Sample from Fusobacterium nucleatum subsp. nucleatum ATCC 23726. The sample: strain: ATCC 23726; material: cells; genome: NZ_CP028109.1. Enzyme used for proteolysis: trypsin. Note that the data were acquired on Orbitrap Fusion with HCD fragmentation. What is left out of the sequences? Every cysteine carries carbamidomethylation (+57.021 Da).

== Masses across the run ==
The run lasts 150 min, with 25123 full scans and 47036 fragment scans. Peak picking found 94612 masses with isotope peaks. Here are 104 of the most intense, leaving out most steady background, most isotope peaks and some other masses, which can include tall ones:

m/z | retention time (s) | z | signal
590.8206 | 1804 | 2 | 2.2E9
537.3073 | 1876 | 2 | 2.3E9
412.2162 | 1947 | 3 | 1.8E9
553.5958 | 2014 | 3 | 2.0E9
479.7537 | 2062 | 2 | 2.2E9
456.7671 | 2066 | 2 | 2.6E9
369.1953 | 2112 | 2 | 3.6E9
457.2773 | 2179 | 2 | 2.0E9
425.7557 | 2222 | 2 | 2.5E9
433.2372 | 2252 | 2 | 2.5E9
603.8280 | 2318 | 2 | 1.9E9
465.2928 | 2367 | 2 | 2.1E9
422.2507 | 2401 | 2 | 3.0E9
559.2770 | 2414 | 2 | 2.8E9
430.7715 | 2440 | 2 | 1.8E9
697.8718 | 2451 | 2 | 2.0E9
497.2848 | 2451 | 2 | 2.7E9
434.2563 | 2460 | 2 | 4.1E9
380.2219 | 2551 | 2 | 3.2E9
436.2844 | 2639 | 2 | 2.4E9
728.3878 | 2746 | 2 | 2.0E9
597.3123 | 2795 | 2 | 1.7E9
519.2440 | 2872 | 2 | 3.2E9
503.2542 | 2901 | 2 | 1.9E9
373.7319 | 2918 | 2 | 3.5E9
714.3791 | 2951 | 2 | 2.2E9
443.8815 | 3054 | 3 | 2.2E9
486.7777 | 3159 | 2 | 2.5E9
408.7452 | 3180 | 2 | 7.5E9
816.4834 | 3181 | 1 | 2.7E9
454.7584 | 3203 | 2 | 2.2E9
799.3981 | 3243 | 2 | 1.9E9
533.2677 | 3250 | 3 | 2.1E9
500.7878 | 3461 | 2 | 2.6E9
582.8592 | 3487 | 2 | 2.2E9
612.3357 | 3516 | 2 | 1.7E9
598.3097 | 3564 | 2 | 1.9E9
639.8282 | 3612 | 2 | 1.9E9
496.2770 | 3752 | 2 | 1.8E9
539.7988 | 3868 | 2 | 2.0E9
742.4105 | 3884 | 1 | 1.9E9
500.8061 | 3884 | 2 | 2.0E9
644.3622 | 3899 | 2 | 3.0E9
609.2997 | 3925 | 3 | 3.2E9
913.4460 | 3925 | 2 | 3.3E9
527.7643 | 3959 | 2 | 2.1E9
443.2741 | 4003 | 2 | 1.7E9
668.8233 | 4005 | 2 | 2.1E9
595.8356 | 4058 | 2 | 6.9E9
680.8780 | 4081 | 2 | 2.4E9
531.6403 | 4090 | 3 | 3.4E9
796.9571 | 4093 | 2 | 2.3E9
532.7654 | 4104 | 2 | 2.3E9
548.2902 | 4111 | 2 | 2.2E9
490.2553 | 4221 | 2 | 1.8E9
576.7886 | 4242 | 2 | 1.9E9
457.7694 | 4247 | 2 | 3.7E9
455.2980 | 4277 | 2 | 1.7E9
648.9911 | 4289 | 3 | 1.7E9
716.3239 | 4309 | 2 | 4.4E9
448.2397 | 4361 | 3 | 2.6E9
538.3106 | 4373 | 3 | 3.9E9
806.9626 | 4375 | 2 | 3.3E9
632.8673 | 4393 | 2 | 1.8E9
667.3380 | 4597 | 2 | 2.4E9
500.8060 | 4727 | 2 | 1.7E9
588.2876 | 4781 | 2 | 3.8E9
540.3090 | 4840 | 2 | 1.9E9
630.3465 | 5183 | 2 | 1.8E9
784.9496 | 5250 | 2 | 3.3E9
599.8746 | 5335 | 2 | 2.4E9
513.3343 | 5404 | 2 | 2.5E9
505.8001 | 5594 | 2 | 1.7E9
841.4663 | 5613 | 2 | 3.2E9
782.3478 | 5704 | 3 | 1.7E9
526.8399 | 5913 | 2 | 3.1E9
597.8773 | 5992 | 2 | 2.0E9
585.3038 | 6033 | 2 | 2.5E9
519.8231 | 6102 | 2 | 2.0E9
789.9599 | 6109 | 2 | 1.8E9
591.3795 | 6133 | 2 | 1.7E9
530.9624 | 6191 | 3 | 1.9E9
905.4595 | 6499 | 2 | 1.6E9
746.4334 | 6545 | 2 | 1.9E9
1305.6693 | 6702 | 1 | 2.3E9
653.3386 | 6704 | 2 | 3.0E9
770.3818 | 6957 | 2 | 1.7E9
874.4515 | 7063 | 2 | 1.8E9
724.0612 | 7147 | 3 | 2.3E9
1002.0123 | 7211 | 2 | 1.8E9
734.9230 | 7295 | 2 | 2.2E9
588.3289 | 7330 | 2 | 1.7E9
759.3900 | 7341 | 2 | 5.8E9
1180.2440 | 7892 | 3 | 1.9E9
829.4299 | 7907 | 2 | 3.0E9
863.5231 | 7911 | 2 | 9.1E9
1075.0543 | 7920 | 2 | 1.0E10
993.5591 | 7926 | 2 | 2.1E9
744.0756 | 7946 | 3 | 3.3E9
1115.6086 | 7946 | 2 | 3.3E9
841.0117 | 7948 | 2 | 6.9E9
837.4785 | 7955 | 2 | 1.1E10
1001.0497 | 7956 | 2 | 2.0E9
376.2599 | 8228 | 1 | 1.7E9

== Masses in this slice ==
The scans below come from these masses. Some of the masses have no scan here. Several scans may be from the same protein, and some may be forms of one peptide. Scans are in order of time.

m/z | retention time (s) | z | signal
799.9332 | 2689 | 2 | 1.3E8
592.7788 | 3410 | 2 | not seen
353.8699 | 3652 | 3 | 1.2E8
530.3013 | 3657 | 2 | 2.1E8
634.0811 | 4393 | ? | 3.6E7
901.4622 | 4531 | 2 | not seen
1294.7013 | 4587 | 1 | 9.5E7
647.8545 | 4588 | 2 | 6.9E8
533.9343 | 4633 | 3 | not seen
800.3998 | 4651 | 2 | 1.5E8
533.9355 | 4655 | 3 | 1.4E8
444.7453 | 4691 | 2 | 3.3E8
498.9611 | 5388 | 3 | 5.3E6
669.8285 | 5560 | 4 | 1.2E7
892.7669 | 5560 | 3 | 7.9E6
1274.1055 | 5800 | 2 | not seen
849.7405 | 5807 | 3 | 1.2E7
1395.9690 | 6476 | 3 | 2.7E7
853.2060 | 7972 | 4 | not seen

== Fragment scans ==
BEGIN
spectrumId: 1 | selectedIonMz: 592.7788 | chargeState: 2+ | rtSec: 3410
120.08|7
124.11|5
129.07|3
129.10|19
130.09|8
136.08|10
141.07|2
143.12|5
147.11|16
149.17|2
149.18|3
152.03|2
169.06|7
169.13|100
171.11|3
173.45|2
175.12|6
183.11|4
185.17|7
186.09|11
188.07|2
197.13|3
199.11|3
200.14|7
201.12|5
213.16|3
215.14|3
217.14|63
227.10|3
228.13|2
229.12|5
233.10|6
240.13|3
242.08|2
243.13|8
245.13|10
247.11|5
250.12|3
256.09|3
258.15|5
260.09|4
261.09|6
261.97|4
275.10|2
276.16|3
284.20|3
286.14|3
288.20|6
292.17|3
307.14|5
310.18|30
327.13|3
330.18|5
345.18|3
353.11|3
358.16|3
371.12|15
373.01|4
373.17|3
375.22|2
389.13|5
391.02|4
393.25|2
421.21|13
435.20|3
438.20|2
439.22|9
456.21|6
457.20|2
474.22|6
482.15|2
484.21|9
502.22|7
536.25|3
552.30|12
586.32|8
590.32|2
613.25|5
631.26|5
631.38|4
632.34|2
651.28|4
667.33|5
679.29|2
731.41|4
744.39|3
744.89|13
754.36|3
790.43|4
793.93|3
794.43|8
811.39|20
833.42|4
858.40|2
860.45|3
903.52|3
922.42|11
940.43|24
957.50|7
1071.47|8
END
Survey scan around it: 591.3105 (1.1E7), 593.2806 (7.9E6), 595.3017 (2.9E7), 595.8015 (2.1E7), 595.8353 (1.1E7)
Peptide matches: {"LMEGSDLEYK": "firm, 99%"}
Peak identities:
- y1-H2O, 129.10
- y1-NH3, 130.09
- immonium Y, 136.08
- y1, 147.11
- a2, 217.14
- internal GSD-H2O, 242.08
- b2, 245.13
- internal GSD, 260.09
- y2-H2O, 292.17
- y2, 310.18
- internal DLE, 358.16
- internal GSDL, 373.17
- internal EGSD, 389.13
- y3-H2O, 421.21
- y3, 439.22
- y4, 552.30
- y5, 667.33
- y6, 754.36
- y7, 811.39
- y8-H2O, 922.42
- y8, 940.43
- y9, 1071.47

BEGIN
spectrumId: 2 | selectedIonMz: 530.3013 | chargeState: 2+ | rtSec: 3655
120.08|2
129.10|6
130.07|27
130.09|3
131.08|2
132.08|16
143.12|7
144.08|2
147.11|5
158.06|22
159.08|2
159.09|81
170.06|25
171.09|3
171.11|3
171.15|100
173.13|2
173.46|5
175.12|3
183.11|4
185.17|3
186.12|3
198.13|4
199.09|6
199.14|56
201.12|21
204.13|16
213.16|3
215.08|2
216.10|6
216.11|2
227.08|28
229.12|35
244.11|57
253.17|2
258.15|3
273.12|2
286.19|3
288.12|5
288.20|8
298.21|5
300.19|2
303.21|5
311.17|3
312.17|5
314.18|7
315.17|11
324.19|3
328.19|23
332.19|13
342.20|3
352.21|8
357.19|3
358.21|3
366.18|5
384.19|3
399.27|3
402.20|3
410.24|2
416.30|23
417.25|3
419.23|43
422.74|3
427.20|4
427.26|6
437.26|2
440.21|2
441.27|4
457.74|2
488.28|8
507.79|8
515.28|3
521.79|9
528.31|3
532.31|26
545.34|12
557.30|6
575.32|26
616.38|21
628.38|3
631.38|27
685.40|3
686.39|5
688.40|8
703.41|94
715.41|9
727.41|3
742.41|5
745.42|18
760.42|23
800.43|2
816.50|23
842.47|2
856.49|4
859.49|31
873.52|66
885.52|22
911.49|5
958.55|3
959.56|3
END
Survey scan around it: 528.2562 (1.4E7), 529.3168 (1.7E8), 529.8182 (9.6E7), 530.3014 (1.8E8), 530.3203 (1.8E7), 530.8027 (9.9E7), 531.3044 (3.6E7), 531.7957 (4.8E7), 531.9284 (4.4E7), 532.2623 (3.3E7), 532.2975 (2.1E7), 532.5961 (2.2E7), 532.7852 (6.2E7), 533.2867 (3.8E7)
Peptide matches: {"WGISAEIRK": "firm, 99%"}
Peak identities:
- y1-H2O, 129.10
- y1-NH3, 130.09
- y1, 147.11
- immonium W, 159.09
- a2, 216.11
- b2, 244.11
- internal GIS, 258.15
- y2-NH3, 286.19
- internal SAE, 288.12
- y2, 303.21
- y6^2, 352.21
- b3, 357.19
- y3-NH3, 399.27
- y3, 416.30
- y8^2, 437.26
- prec-NH3^2, 521.79
- y4, 545.34
- y5, 616.38
- y6-H2O, 685.40
- y6-NH3, 686.39
- y6, 703.41
- y7, 816.50
- y8-NH3, 856.49
- y8, 873.52

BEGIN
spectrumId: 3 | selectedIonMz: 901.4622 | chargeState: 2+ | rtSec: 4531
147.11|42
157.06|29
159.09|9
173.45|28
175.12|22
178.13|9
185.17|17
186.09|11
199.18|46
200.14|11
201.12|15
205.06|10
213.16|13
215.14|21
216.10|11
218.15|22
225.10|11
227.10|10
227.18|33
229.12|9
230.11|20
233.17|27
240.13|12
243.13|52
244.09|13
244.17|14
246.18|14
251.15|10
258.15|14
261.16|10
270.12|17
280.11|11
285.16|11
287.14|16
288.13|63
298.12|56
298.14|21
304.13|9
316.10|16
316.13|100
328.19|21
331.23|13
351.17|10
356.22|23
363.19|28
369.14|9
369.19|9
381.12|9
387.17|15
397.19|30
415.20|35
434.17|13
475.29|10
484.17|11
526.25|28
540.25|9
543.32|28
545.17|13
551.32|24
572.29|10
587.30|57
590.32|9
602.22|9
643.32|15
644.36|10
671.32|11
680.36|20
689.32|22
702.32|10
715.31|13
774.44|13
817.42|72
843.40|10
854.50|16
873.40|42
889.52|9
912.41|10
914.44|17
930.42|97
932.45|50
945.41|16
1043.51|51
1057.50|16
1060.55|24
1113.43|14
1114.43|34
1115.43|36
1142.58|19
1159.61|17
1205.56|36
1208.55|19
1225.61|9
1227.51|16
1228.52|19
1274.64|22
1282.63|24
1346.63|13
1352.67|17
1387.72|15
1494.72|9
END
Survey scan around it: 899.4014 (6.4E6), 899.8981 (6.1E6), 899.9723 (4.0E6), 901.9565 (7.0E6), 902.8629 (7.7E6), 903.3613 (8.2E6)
Peptide matches: {"EWVIDVKDHEGYLAK": "firm, 99%"}
Peak identities:
- y1, 147.11
- immonium W, 159.09
- y2-H2O, 200.14
- y2-NH3, 201.12
- y2, 218.15
- a2, 288.13
- b2-H2O, 298.12
- b2, 316.13
- internal VID, 328.19
- y3, 331.23
- b3-H2O, 397.19
- b3, 415.20
- y5, 551.32
- b5, 643.32
- y6, 680.36
- y7, 817.42
- y8-H2O, 914.44
- y8, 932.45
- y9-NH3, 1043.51
- y9, 1060.55
- y10-NH3, 1142.58
- y10, 1159.61
- y11, 1274.64
- y12, 1387.72

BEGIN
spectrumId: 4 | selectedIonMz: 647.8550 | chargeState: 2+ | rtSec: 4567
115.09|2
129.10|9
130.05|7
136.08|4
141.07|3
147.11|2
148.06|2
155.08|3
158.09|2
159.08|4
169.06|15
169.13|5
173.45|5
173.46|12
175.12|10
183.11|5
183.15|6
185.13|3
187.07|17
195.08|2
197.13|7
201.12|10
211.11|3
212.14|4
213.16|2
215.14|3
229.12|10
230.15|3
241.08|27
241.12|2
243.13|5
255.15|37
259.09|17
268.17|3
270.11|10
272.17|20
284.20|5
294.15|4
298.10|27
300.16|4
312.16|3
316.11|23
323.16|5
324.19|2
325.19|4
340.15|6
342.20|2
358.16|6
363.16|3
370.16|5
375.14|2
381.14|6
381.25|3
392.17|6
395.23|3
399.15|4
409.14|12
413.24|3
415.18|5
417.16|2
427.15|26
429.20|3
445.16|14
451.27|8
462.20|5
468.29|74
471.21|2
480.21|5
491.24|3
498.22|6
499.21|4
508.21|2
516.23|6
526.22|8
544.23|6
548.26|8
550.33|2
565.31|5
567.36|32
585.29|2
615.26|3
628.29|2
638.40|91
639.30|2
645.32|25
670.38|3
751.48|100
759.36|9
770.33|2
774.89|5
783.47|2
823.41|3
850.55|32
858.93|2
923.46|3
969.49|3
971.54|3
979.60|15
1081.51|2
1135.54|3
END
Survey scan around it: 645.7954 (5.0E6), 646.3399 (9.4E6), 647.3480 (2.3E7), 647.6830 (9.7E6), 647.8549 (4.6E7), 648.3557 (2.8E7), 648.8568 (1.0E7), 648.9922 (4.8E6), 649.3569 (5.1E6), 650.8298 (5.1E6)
Peptide matches: {"EGEEVIAVPVPR": "firm, 99%"}
Peak identities:
- y1-NH3, 158.09
- a2, 159.08
- b2-H2O, 169.06
- internal VP-CO, 169.13
- y1, 175.12
- internal IA, 185.13
- b2, 187.07
- internal VP, 197.13
- internal EV-CO, 201.12
- internal EV-H2O, 211.11
- internal VI, 213.16
- internal EV, 229.12
- internal EE-H2O, 241.08
- y2-NH3, 255.15
- internal EE, 259.09
- internal AVP, 268.17
- y2, 272.17
- internal VIA, 284.20
- b3-H2O, 298.10
- b3, 316.11
- internal EVI-H2O, 324.19
- internal EEV-H2O, 340.15
- internal EVI, 342.20
- internal EEV, 358.16
- internal IAVP, 381.25
- internal EVIA, 413.24
- internal GEEV, 415.18
- a4, 417.16
- b4-H2O, 427.15
- b4, 445.16
- y4-NH3, 451.27
- y4, 468.29
- a5, 516.23
- b5-H2O, 526.22
- b5, 544.23
- y5-NH3, 550.33
- y5, 567.36
- y6, 638.40
- b6-H2O, 639.30
- y7, 751.48
- y8, 850.55
- y9, 979.60
Apparently also in the isolation window: IKLEGEITSPINPGVGCR (3+), giving y3 392.17, y4 491.24, y5 548.26, y6 645.32, b6 670.38, y7 759.36, b7 783.47, y9 969.49, b9 971.54

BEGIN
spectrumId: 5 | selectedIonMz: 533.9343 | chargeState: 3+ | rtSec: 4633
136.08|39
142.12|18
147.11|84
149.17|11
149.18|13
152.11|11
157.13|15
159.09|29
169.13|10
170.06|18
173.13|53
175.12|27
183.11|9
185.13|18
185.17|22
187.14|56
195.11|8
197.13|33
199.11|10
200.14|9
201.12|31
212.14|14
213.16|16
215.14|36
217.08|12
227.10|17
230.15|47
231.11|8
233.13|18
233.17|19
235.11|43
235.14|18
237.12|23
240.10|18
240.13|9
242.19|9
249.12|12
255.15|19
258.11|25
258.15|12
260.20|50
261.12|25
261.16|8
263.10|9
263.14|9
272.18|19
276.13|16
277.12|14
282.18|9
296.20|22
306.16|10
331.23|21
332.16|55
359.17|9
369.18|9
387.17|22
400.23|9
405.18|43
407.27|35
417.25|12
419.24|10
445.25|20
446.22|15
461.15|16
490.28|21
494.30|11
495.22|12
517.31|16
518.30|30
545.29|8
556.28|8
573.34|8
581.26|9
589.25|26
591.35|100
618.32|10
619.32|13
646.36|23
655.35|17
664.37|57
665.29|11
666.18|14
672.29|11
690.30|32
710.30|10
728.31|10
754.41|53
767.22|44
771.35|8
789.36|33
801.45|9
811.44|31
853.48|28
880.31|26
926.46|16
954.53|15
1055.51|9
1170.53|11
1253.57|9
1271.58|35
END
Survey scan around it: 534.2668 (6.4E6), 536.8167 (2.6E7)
Peptide matches: {"VTKTDEDFEQFIK": "firm, 99%"}
Peak identities:
- y1, 147.11
- a2, 173.13
- b2-H2O, 183.11
- b2, 201.12
- y2-H2O, 242.19
- y2, 260.20
- internal FEQ-H2O, 387.17
- internal FEQ, 405.18
- y3, 407.27
- internal TKTD, 446.22
- internal TDED, 461.15
- y4-H2O, 517.31
- y4-NH3, 518.30
- b5, 545.29
- y5-H2O, 646.36
- y5, 664.37
- b7-H2O, 771.35
- b7, 789.36
- y6, 811.44
- y7, 926.46
- y8, 1055.51
- y9, 1170.53
- y10-H2O, 1253.57
- y10, 1271.58

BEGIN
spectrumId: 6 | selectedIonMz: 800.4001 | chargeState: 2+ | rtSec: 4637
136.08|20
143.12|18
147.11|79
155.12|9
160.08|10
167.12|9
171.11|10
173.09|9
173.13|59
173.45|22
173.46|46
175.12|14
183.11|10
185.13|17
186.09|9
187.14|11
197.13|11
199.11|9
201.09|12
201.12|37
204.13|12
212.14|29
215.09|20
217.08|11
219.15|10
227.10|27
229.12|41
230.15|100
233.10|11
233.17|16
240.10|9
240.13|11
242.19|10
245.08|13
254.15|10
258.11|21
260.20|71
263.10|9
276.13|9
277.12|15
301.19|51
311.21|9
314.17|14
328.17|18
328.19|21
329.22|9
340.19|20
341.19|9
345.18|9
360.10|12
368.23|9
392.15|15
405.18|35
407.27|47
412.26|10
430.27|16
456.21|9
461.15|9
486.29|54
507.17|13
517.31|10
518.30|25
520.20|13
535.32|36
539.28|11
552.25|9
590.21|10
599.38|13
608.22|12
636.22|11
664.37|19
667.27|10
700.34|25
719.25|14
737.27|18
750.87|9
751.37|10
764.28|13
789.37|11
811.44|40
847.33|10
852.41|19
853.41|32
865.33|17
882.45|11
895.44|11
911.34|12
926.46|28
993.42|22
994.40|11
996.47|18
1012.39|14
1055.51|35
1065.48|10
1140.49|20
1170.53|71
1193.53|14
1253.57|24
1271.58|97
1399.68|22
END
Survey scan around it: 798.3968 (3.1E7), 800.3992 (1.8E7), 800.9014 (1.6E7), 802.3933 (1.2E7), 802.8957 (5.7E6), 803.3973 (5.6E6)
The same neutral mass as scan 5, at another charge and at about the same time. Shared peaks include that scan's y2, y3, y5, y6, y7, y8, y9 and y10.
Peptide matches: {"VTKTDEDFEQFIK": "firm, 99%"}
Peak identities:
- y1, 147.11
- a2, 173.13
- b2-H2O, 183.11
- b2, 201.12
- y2-H2O, 242.19
- y2, 260.20
- b3-H2O, 311.21
- b3, 329.22
- internal KTD, 345.18
- internal DED, 360.10
- internal EDF, 392.15
- internal FEQ, 405.18
- y3, 407.27
- b4-H2O, 412.26
- b4, 430.27
- internal TDED, 461.15
- internal DEDF, 507.17
- y4-H2O, 517.31
- y4-NH3, 518.30
- internal DFEQ, 520.20
- y4, 535.32
- internal FEQF, 552.25
- y5, 664.37
- y11^2, 700.34
- y12^2, 750.87
- y12^2+i, 751.37
- b7, 789.37
- y6, 811.44
- y7, 926.46
- y8, 1055.51
- b9, 1065.48
- y9, 1170.53
- b10, 1193.53
- y10-H2O, 1253.57
- y10, 1271.58
- y11, 1399.68

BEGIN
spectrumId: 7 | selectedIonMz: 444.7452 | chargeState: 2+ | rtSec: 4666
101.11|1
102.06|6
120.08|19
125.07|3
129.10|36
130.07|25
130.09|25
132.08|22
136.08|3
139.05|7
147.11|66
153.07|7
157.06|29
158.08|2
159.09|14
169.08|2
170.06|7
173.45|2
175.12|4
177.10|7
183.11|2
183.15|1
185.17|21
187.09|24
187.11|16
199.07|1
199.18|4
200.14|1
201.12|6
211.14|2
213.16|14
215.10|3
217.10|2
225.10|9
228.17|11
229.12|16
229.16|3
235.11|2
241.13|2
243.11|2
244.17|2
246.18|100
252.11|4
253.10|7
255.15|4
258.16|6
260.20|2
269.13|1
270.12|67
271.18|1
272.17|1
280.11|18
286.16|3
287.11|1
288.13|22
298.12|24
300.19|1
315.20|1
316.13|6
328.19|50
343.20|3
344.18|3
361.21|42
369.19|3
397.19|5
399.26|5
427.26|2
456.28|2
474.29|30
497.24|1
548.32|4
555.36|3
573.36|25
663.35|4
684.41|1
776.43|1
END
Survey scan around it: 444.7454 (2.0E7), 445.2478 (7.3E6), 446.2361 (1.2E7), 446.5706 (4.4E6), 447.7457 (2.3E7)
Relative to scan 3, this peptide measures about 913.43 Da lighter. Recurring here: scan 3's b2 and y1. Shifted by that mass: that scan's y10 to 246.18 (y2 here), y11 to 361.21 (y3 here), y12 to 474.29 (y4 here).
Peptide matches: {"EWVIDVK": "firm, 99%"}
Peak identities:
- immonium K, 101.11
- a1, 102.06
- y1-H2O, 129.10
- y1-NH3, 130.09
- y1, 147.11
- immonium W, 159.09
- internal VI-CO, 185.17
- internal DV-CO, 187.11
- internal ID-CO, 201.12
- internal VI, 213.16
- internal DV, 215.10
- y2-H2O, 228.17
- internal ID, 229.12
- y2-NH3, 229.16
- y2, 246.18
- internal WV-CO, 258.16
- internal WV, 286.16
- a2, 288.13
- b2-H2O, 298.12
- b2, 316.13
- internal VID, 328.19
- y3-H2O, 343.20
- y3-NH3, 344.18
- y3, 361.21
- b3-H2O, 397.19
- internal VIDV, 427.26
- y4-H2O, 456.28
- y4, 474.29
- y5, 573.36

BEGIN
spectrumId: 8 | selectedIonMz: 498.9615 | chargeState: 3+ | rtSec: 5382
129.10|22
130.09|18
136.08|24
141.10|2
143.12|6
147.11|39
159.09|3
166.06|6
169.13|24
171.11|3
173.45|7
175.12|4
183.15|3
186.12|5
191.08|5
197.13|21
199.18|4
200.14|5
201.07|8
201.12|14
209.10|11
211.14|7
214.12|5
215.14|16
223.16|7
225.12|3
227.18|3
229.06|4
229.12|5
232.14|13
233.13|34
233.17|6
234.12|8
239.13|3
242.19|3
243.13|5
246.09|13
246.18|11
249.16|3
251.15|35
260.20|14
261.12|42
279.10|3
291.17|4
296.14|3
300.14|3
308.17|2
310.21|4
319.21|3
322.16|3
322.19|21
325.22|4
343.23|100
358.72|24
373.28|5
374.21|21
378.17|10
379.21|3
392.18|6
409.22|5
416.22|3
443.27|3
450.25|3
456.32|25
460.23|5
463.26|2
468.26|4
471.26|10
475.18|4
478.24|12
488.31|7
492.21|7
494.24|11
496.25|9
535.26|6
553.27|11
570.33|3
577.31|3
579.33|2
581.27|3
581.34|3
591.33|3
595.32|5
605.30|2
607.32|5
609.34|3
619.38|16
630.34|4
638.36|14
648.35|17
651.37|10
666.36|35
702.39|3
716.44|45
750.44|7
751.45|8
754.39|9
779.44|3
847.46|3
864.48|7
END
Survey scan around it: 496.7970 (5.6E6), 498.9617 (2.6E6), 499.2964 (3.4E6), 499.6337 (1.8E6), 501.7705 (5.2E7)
Peptide matches: {"LHASSLGLPYLPVK": "firm, 99%"}
Peak identities:
- y1-H2O, 129.10
- y1-NH3, 130.09
- immonium Y, 136.08
- internal LG-CO, 143.12
- y1, 147.11
- internal PV-CO, 169.13
- internal LG, 171.11
- internal LP-CO, 183.15
- internal PV, 197.13
- internal SL, 201.12
- internal HA, 209.10
- internal LP, 211.14
- a2, 223.16
- internal PY-CO, 233.13
- y2, 246.18
- b2, 251.15
- internal PY, 261.12
- internal HAS, 296.14
- internal LPV, 310.21
- b3, 322.19
- y3-H2O, 325.22
- y3, 343.23
- y6^2, 358.72
- internal LPY, 374.21
- b4, 409.22
- y4, 456.32
- a5, 468.26
- internal PYLP, 471.26
- b5-H2O, 478.24
- b5, 496.25
- internal PYLPV, 570.33
- a6, 581.34
- b6-H2O, 591.33
- b6, 609.34
- y5, 619.38
- a7, 638.36
- b7-H2O, 648.35
- b7, 666.36
- y6, 716.44
- a8, 751.45
- b8, 779.44

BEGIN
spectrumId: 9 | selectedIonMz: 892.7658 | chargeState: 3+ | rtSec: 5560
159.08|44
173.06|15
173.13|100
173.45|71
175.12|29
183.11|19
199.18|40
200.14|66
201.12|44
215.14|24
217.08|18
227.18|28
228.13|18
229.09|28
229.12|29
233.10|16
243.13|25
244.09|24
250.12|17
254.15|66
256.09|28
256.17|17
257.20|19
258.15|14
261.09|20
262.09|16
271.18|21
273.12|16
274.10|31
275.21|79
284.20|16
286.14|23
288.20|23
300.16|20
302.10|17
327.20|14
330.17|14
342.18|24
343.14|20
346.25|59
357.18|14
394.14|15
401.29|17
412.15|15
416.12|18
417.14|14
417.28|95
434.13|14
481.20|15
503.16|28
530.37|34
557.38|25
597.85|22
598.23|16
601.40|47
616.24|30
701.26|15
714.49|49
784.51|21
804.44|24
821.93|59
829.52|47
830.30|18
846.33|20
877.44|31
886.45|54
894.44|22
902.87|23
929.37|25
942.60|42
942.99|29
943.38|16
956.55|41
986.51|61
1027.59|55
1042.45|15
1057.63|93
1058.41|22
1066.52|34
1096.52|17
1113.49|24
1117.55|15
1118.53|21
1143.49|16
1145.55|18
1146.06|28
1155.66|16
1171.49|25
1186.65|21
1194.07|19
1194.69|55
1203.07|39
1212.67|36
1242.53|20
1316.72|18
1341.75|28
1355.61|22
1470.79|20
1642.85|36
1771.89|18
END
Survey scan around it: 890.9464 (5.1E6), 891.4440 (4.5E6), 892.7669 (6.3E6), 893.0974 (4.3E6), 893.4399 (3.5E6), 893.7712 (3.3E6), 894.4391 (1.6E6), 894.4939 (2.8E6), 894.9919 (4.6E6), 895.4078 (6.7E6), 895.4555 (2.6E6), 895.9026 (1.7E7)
Peptide matches: {"ASIN(+0.98)GTCSIEGDEFHDIDIAIAAKK": "good, 90%"}
Peak identities:
- b2, 159.08
- b3-H2O, 254.15
- internal N(+0.98)GT-H2O, 256.09
- internal AIA, 256.17
- y2-H2O, 257.20
- internal AAK, 271.18
- internal N(+0.98)GT, 274.10
- y2, 275.21
- internal IN(+0.98)G, 286.14
- internal IEG, 300.16
- internal EGD, 302.10
- internal AIAA, 327.20
- internal SIE, 330.17
- y3, 346.25
- y4, 417.28
- internal N(+0.98)GTC, 434.13
- internal HDID, 481.20
- y5, 530.37
- y11^2, 597.85
- y6, 601.40
- y7, 714.49
- y15^2, 821.93
- y8, 829.52
- y16-H2O^2, 877.44
- y16^2, 886.45
- y9, 942.60
- y17^2, 942.99
- y18^2, 986.51
- y10, 1057.63
- y19^2, 1066.52
- y21^2, 1145.55
- y21^2+i, 1146.06
- y22-H2O^2, 1194.07
- y11, 1194.69
- y22^2, 1203.07
- y12, 1341.75
- y13, 1470.79
- y15, 1642.85
- y16, 1771.89

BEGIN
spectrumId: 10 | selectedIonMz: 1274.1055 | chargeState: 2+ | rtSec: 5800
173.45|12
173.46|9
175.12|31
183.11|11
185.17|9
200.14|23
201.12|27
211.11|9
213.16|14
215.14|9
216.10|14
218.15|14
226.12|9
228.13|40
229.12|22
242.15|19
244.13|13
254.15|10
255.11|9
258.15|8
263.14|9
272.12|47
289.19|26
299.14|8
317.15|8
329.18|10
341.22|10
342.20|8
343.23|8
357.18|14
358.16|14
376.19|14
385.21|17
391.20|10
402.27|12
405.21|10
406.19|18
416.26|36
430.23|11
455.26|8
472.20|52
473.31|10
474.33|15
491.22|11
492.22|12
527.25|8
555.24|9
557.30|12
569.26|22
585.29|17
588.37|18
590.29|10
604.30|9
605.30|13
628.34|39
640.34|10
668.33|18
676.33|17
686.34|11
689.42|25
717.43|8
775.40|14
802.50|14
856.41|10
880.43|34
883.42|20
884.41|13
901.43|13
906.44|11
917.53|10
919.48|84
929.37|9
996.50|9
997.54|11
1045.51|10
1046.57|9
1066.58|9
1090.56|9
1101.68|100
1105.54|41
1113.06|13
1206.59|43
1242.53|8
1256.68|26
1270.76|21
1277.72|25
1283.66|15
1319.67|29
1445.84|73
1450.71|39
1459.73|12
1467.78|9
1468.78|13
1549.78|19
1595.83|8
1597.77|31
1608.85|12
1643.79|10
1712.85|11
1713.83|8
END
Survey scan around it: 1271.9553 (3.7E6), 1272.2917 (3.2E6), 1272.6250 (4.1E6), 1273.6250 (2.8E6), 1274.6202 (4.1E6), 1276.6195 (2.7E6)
Peptide matches: {"ASINGTCSIEGDEFHDIDIAIAAK": "good, 90%"}
Peak identities:
- y2-H2O, 200.14
- y2-NH3, 201.12
- y2, 218.15
- b3-H2O, 254.15
- y3, 289.19
- y4, 402.27
- y5, 473.31
- b6-NH3, 527.25
- y10, 1066.58
- y15, 1643.79

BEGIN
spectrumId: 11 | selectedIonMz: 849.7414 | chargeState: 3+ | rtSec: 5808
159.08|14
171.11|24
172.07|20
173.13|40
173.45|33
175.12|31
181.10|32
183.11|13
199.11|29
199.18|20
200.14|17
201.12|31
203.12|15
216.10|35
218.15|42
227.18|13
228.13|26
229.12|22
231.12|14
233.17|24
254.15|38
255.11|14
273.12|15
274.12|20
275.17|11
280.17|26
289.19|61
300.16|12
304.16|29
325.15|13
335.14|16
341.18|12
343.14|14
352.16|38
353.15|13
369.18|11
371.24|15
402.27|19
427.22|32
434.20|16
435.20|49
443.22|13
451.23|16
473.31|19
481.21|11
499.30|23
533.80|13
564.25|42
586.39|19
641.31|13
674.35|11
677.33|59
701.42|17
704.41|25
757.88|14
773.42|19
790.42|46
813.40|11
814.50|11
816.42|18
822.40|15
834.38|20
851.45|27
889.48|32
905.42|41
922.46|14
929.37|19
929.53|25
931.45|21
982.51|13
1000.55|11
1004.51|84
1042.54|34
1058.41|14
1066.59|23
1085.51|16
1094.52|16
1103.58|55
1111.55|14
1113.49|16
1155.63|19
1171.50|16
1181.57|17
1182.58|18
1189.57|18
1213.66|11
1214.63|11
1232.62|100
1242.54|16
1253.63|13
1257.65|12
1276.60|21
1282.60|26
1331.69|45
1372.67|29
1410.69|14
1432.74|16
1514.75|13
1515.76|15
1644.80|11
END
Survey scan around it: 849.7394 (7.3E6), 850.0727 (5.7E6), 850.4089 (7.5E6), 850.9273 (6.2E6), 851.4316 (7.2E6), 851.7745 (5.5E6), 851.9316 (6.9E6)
Same neutral mass as scan 10, at another charge and at about the same time. The peaks in common include that scan's y2, y3, y4, y5 and y10.
Peptide matches: {"ASINGTCSIEGDEFHDIDIAIAAK": "firm, 99%"}
Peak identities:
- b2, 159.08
- y2-H2O, 200.14
- y2-NH3, 201.12
- y2, 218.15
- b3-H2O, 254.15
- y3, 289.19
- b4-NH3, 369.18
- y4, 402.27
- y5, 473.31
- y10^2, 533.80
- y6, 586.39
- y7, 701.42
- y14^2, 757.88
- y15-H2O^2, 813.40
- y8, 814.50
- y15^2, 822.40
- y17^2, 922.46
- y9, 929.53
- y10, 1066.59
- y11, 1213.66
- y14, 1514.75
- y14+i, 1515.76

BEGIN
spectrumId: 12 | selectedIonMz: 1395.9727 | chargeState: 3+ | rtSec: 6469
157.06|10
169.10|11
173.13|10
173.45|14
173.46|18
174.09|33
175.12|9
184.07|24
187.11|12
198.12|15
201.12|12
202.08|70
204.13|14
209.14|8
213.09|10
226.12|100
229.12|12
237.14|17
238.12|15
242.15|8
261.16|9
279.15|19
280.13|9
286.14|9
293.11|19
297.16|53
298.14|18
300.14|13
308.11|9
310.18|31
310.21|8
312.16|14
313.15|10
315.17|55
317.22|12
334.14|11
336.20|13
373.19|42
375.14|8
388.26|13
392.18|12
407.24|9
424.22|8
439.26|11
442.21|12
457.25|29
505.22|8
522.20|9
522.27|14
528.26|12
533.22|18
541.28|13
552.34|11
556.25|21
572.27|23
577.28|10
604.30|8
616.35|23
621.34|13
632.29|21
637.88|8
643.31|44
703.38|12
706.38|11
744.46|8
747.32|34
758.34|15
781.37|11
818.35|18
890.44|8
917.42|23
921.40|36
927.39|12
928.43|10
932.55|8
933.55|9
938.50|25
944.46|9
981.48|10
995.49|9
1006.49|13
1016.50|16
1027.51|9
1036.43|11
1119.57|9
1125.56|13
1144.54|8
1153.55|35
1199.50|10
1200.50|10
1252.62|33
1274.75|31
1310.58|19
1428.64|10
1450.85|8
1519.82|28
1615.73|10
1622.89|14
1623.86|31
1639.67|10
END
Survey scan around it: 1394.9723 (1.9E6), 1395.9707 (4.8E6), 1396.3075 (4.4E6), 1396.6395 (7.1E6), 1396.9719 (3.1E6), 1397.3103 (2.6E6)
Peptide matches: {"NSIPQFCVDAVVHVPYGTHPSQLYNYYDYDADFYK": "good, 90%"}
Peak identities:
- a2, 174.09
- b2-H2O, 184.07
- b2, 202.08
- internal VDA, 286.14
- b3-H2O, 297.16
- b3-NH3, 298.14
- y2, 310.18
- y5-H2O^2, 313.15
- b3, 315.17
- internal ADF, 334.14
- internal VVH, 336.20
- internal PQF, 373.19
- internal CVD, 375.14
- internal AVVH, 407.24
- y3, 457.25
- internal FCVD, 522.20
- b5-H2O, 522.27
- internal PQFC, 533.22
- internal PYGTH, 556.25
- y4, 572.27
- internal PQFCV, 632.29
- y5, 643.31
- internal PQFCVD, 747.32
- y6, 758.34
- y7, 921.40
- b8-H2O, 928.43
- y8, 1036.43
- b21-H2O^2, 1144.54
- b21^2, 1153.55
- y9, 1199.50
- y9+i, 1200.50
- y21^2, 1310.58
- y23^2, 1428.64
- y12, 1639.67

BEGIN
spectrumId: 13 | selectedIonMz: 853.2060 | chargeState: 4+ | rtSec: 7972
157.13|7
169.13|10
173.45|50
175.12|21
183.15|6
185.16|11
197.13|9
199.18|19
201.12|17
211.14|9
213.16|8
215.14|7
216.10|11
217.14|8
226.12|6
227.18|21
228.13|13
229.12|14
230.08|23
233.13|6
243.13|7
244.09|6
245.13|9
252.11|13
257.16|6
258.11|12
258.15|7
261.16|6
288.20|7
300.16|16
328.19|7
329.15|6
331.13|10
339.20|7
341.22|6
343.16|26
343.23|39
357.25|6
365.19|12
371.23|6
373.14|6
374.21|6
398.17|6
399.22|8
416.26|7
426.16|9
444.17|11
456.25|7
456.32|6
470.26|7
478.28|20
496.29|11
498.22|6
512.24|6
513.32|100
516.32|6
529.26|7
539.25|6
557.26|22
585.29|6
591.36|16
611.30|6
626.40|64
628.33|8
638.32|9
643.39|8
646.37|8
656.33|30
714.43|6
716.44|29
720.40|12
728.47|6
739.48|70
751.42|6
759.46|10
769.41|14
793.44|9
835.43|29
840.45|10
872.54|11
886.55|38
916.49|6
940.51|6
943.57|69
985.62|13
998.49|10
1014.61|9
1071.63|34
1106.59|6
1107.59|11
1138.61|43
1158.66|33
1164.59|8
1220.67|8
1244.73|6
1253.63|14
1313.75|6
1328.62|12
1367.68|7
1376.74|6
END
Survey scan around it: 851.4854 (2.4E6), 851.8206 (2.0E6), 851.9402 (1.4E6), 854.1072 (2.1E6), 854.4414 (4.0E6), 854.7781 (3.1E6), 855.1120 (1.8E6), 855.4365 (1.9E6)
Compared with scan 8, the neutral mass is about 1914.93 Da heavier. The peaks in common include that scan's y3, y4 and y6.
Peptide matches: {"HNLLLEDYSQDVIMLMLHASSLGLPYLPVK": "good, 90%"}
Peak identities:
- b2, 252.11
- y3, 343.23
- b3, 365.19
- y4, 456.32
- b4, 478.28
- b5, 591.36
- y6, 716.44
- b6, 720.40
- b7, 835.43
- b8, 998.49
- y12, 1244.73
- b22-H2O^2, 1253.63
- b11, 1328.62
Apparently also in the isolation window: AGEADLVIAGGTESMSGAGFILPGAIR (3+), giving y1 175.12, b3 258.11, y2 288.20, b4 329.15, y4 416.26, b5 444.17, y5 513.32, b6 557.26, y6 626.40, b7 656.33, y7 739.48, b8 769.41, b9 840.45, y8 886.55, y9 943.57, y10 1014.61, y11 1071.63, y12 1158.66, y14 1376.74

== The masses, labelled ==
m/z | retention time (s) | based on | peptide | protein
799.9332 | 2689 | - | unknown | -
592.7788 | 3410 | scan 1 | LMEGSDLEYK | gctA
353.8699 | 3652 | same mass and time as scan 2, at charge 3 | WGISAEIRK | gctA
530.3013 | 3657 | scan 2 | WGISAEIRK | gctA
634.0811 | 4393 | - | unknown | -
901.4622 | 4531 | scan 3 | EWVIDVKDHEGYLAK | gctA
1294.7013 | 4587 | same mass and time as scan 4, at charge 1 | EGEEVIAVPVPR | gctA
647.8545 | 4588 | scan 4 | EGEEVIAVPVPR | gctA
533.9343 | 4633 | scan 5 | VTKTDEDFEQFIK | gctA
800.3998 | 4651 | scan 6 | VTKTDEDFEQFIK | gctA
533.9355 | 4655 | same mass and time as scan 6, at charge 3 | VTKTDEDFEQFIK | gctA
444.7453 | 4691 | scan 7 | EWVIDVK | gctA
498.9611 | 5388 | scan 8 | LHASSLGLPYLPVK | gctA
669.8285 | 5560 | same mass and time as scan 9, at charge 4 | ASIN(+0.98)GTCSIEGDEFHDIDIAIAAKK | gctA
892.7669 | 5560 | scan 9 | ASIN(+0.98)GTCSIEGDEFHDIDIAIAAKK | gctA
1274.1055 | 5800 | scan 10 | ASINGTCSIEGDEFHDIDIAIAAK | gctA
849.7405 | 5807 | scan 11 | ASINGTCSIEGDEFHDIDIAIAAK | gctA
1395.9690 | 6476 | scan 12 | NSIPQFCVDAVVHVPYGTHPSQLYNYYDYDADFYK | gctA
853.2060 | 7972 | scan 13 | HNLLLEDYSQDVIMLMLHASSLGLPYLPVK | gctA

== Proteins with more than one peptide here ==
- Scans 1, 2, 3, 4, 5, 6, 7, 8, 9, 10, 11, 12 and 13: 11 peptides of Glutaconate CoA-transferase subunit A (gctA, D5RC25). These scans cover residues 95-143, 162-173, 184-208, 229-263 and 268-295 of its 321 residues.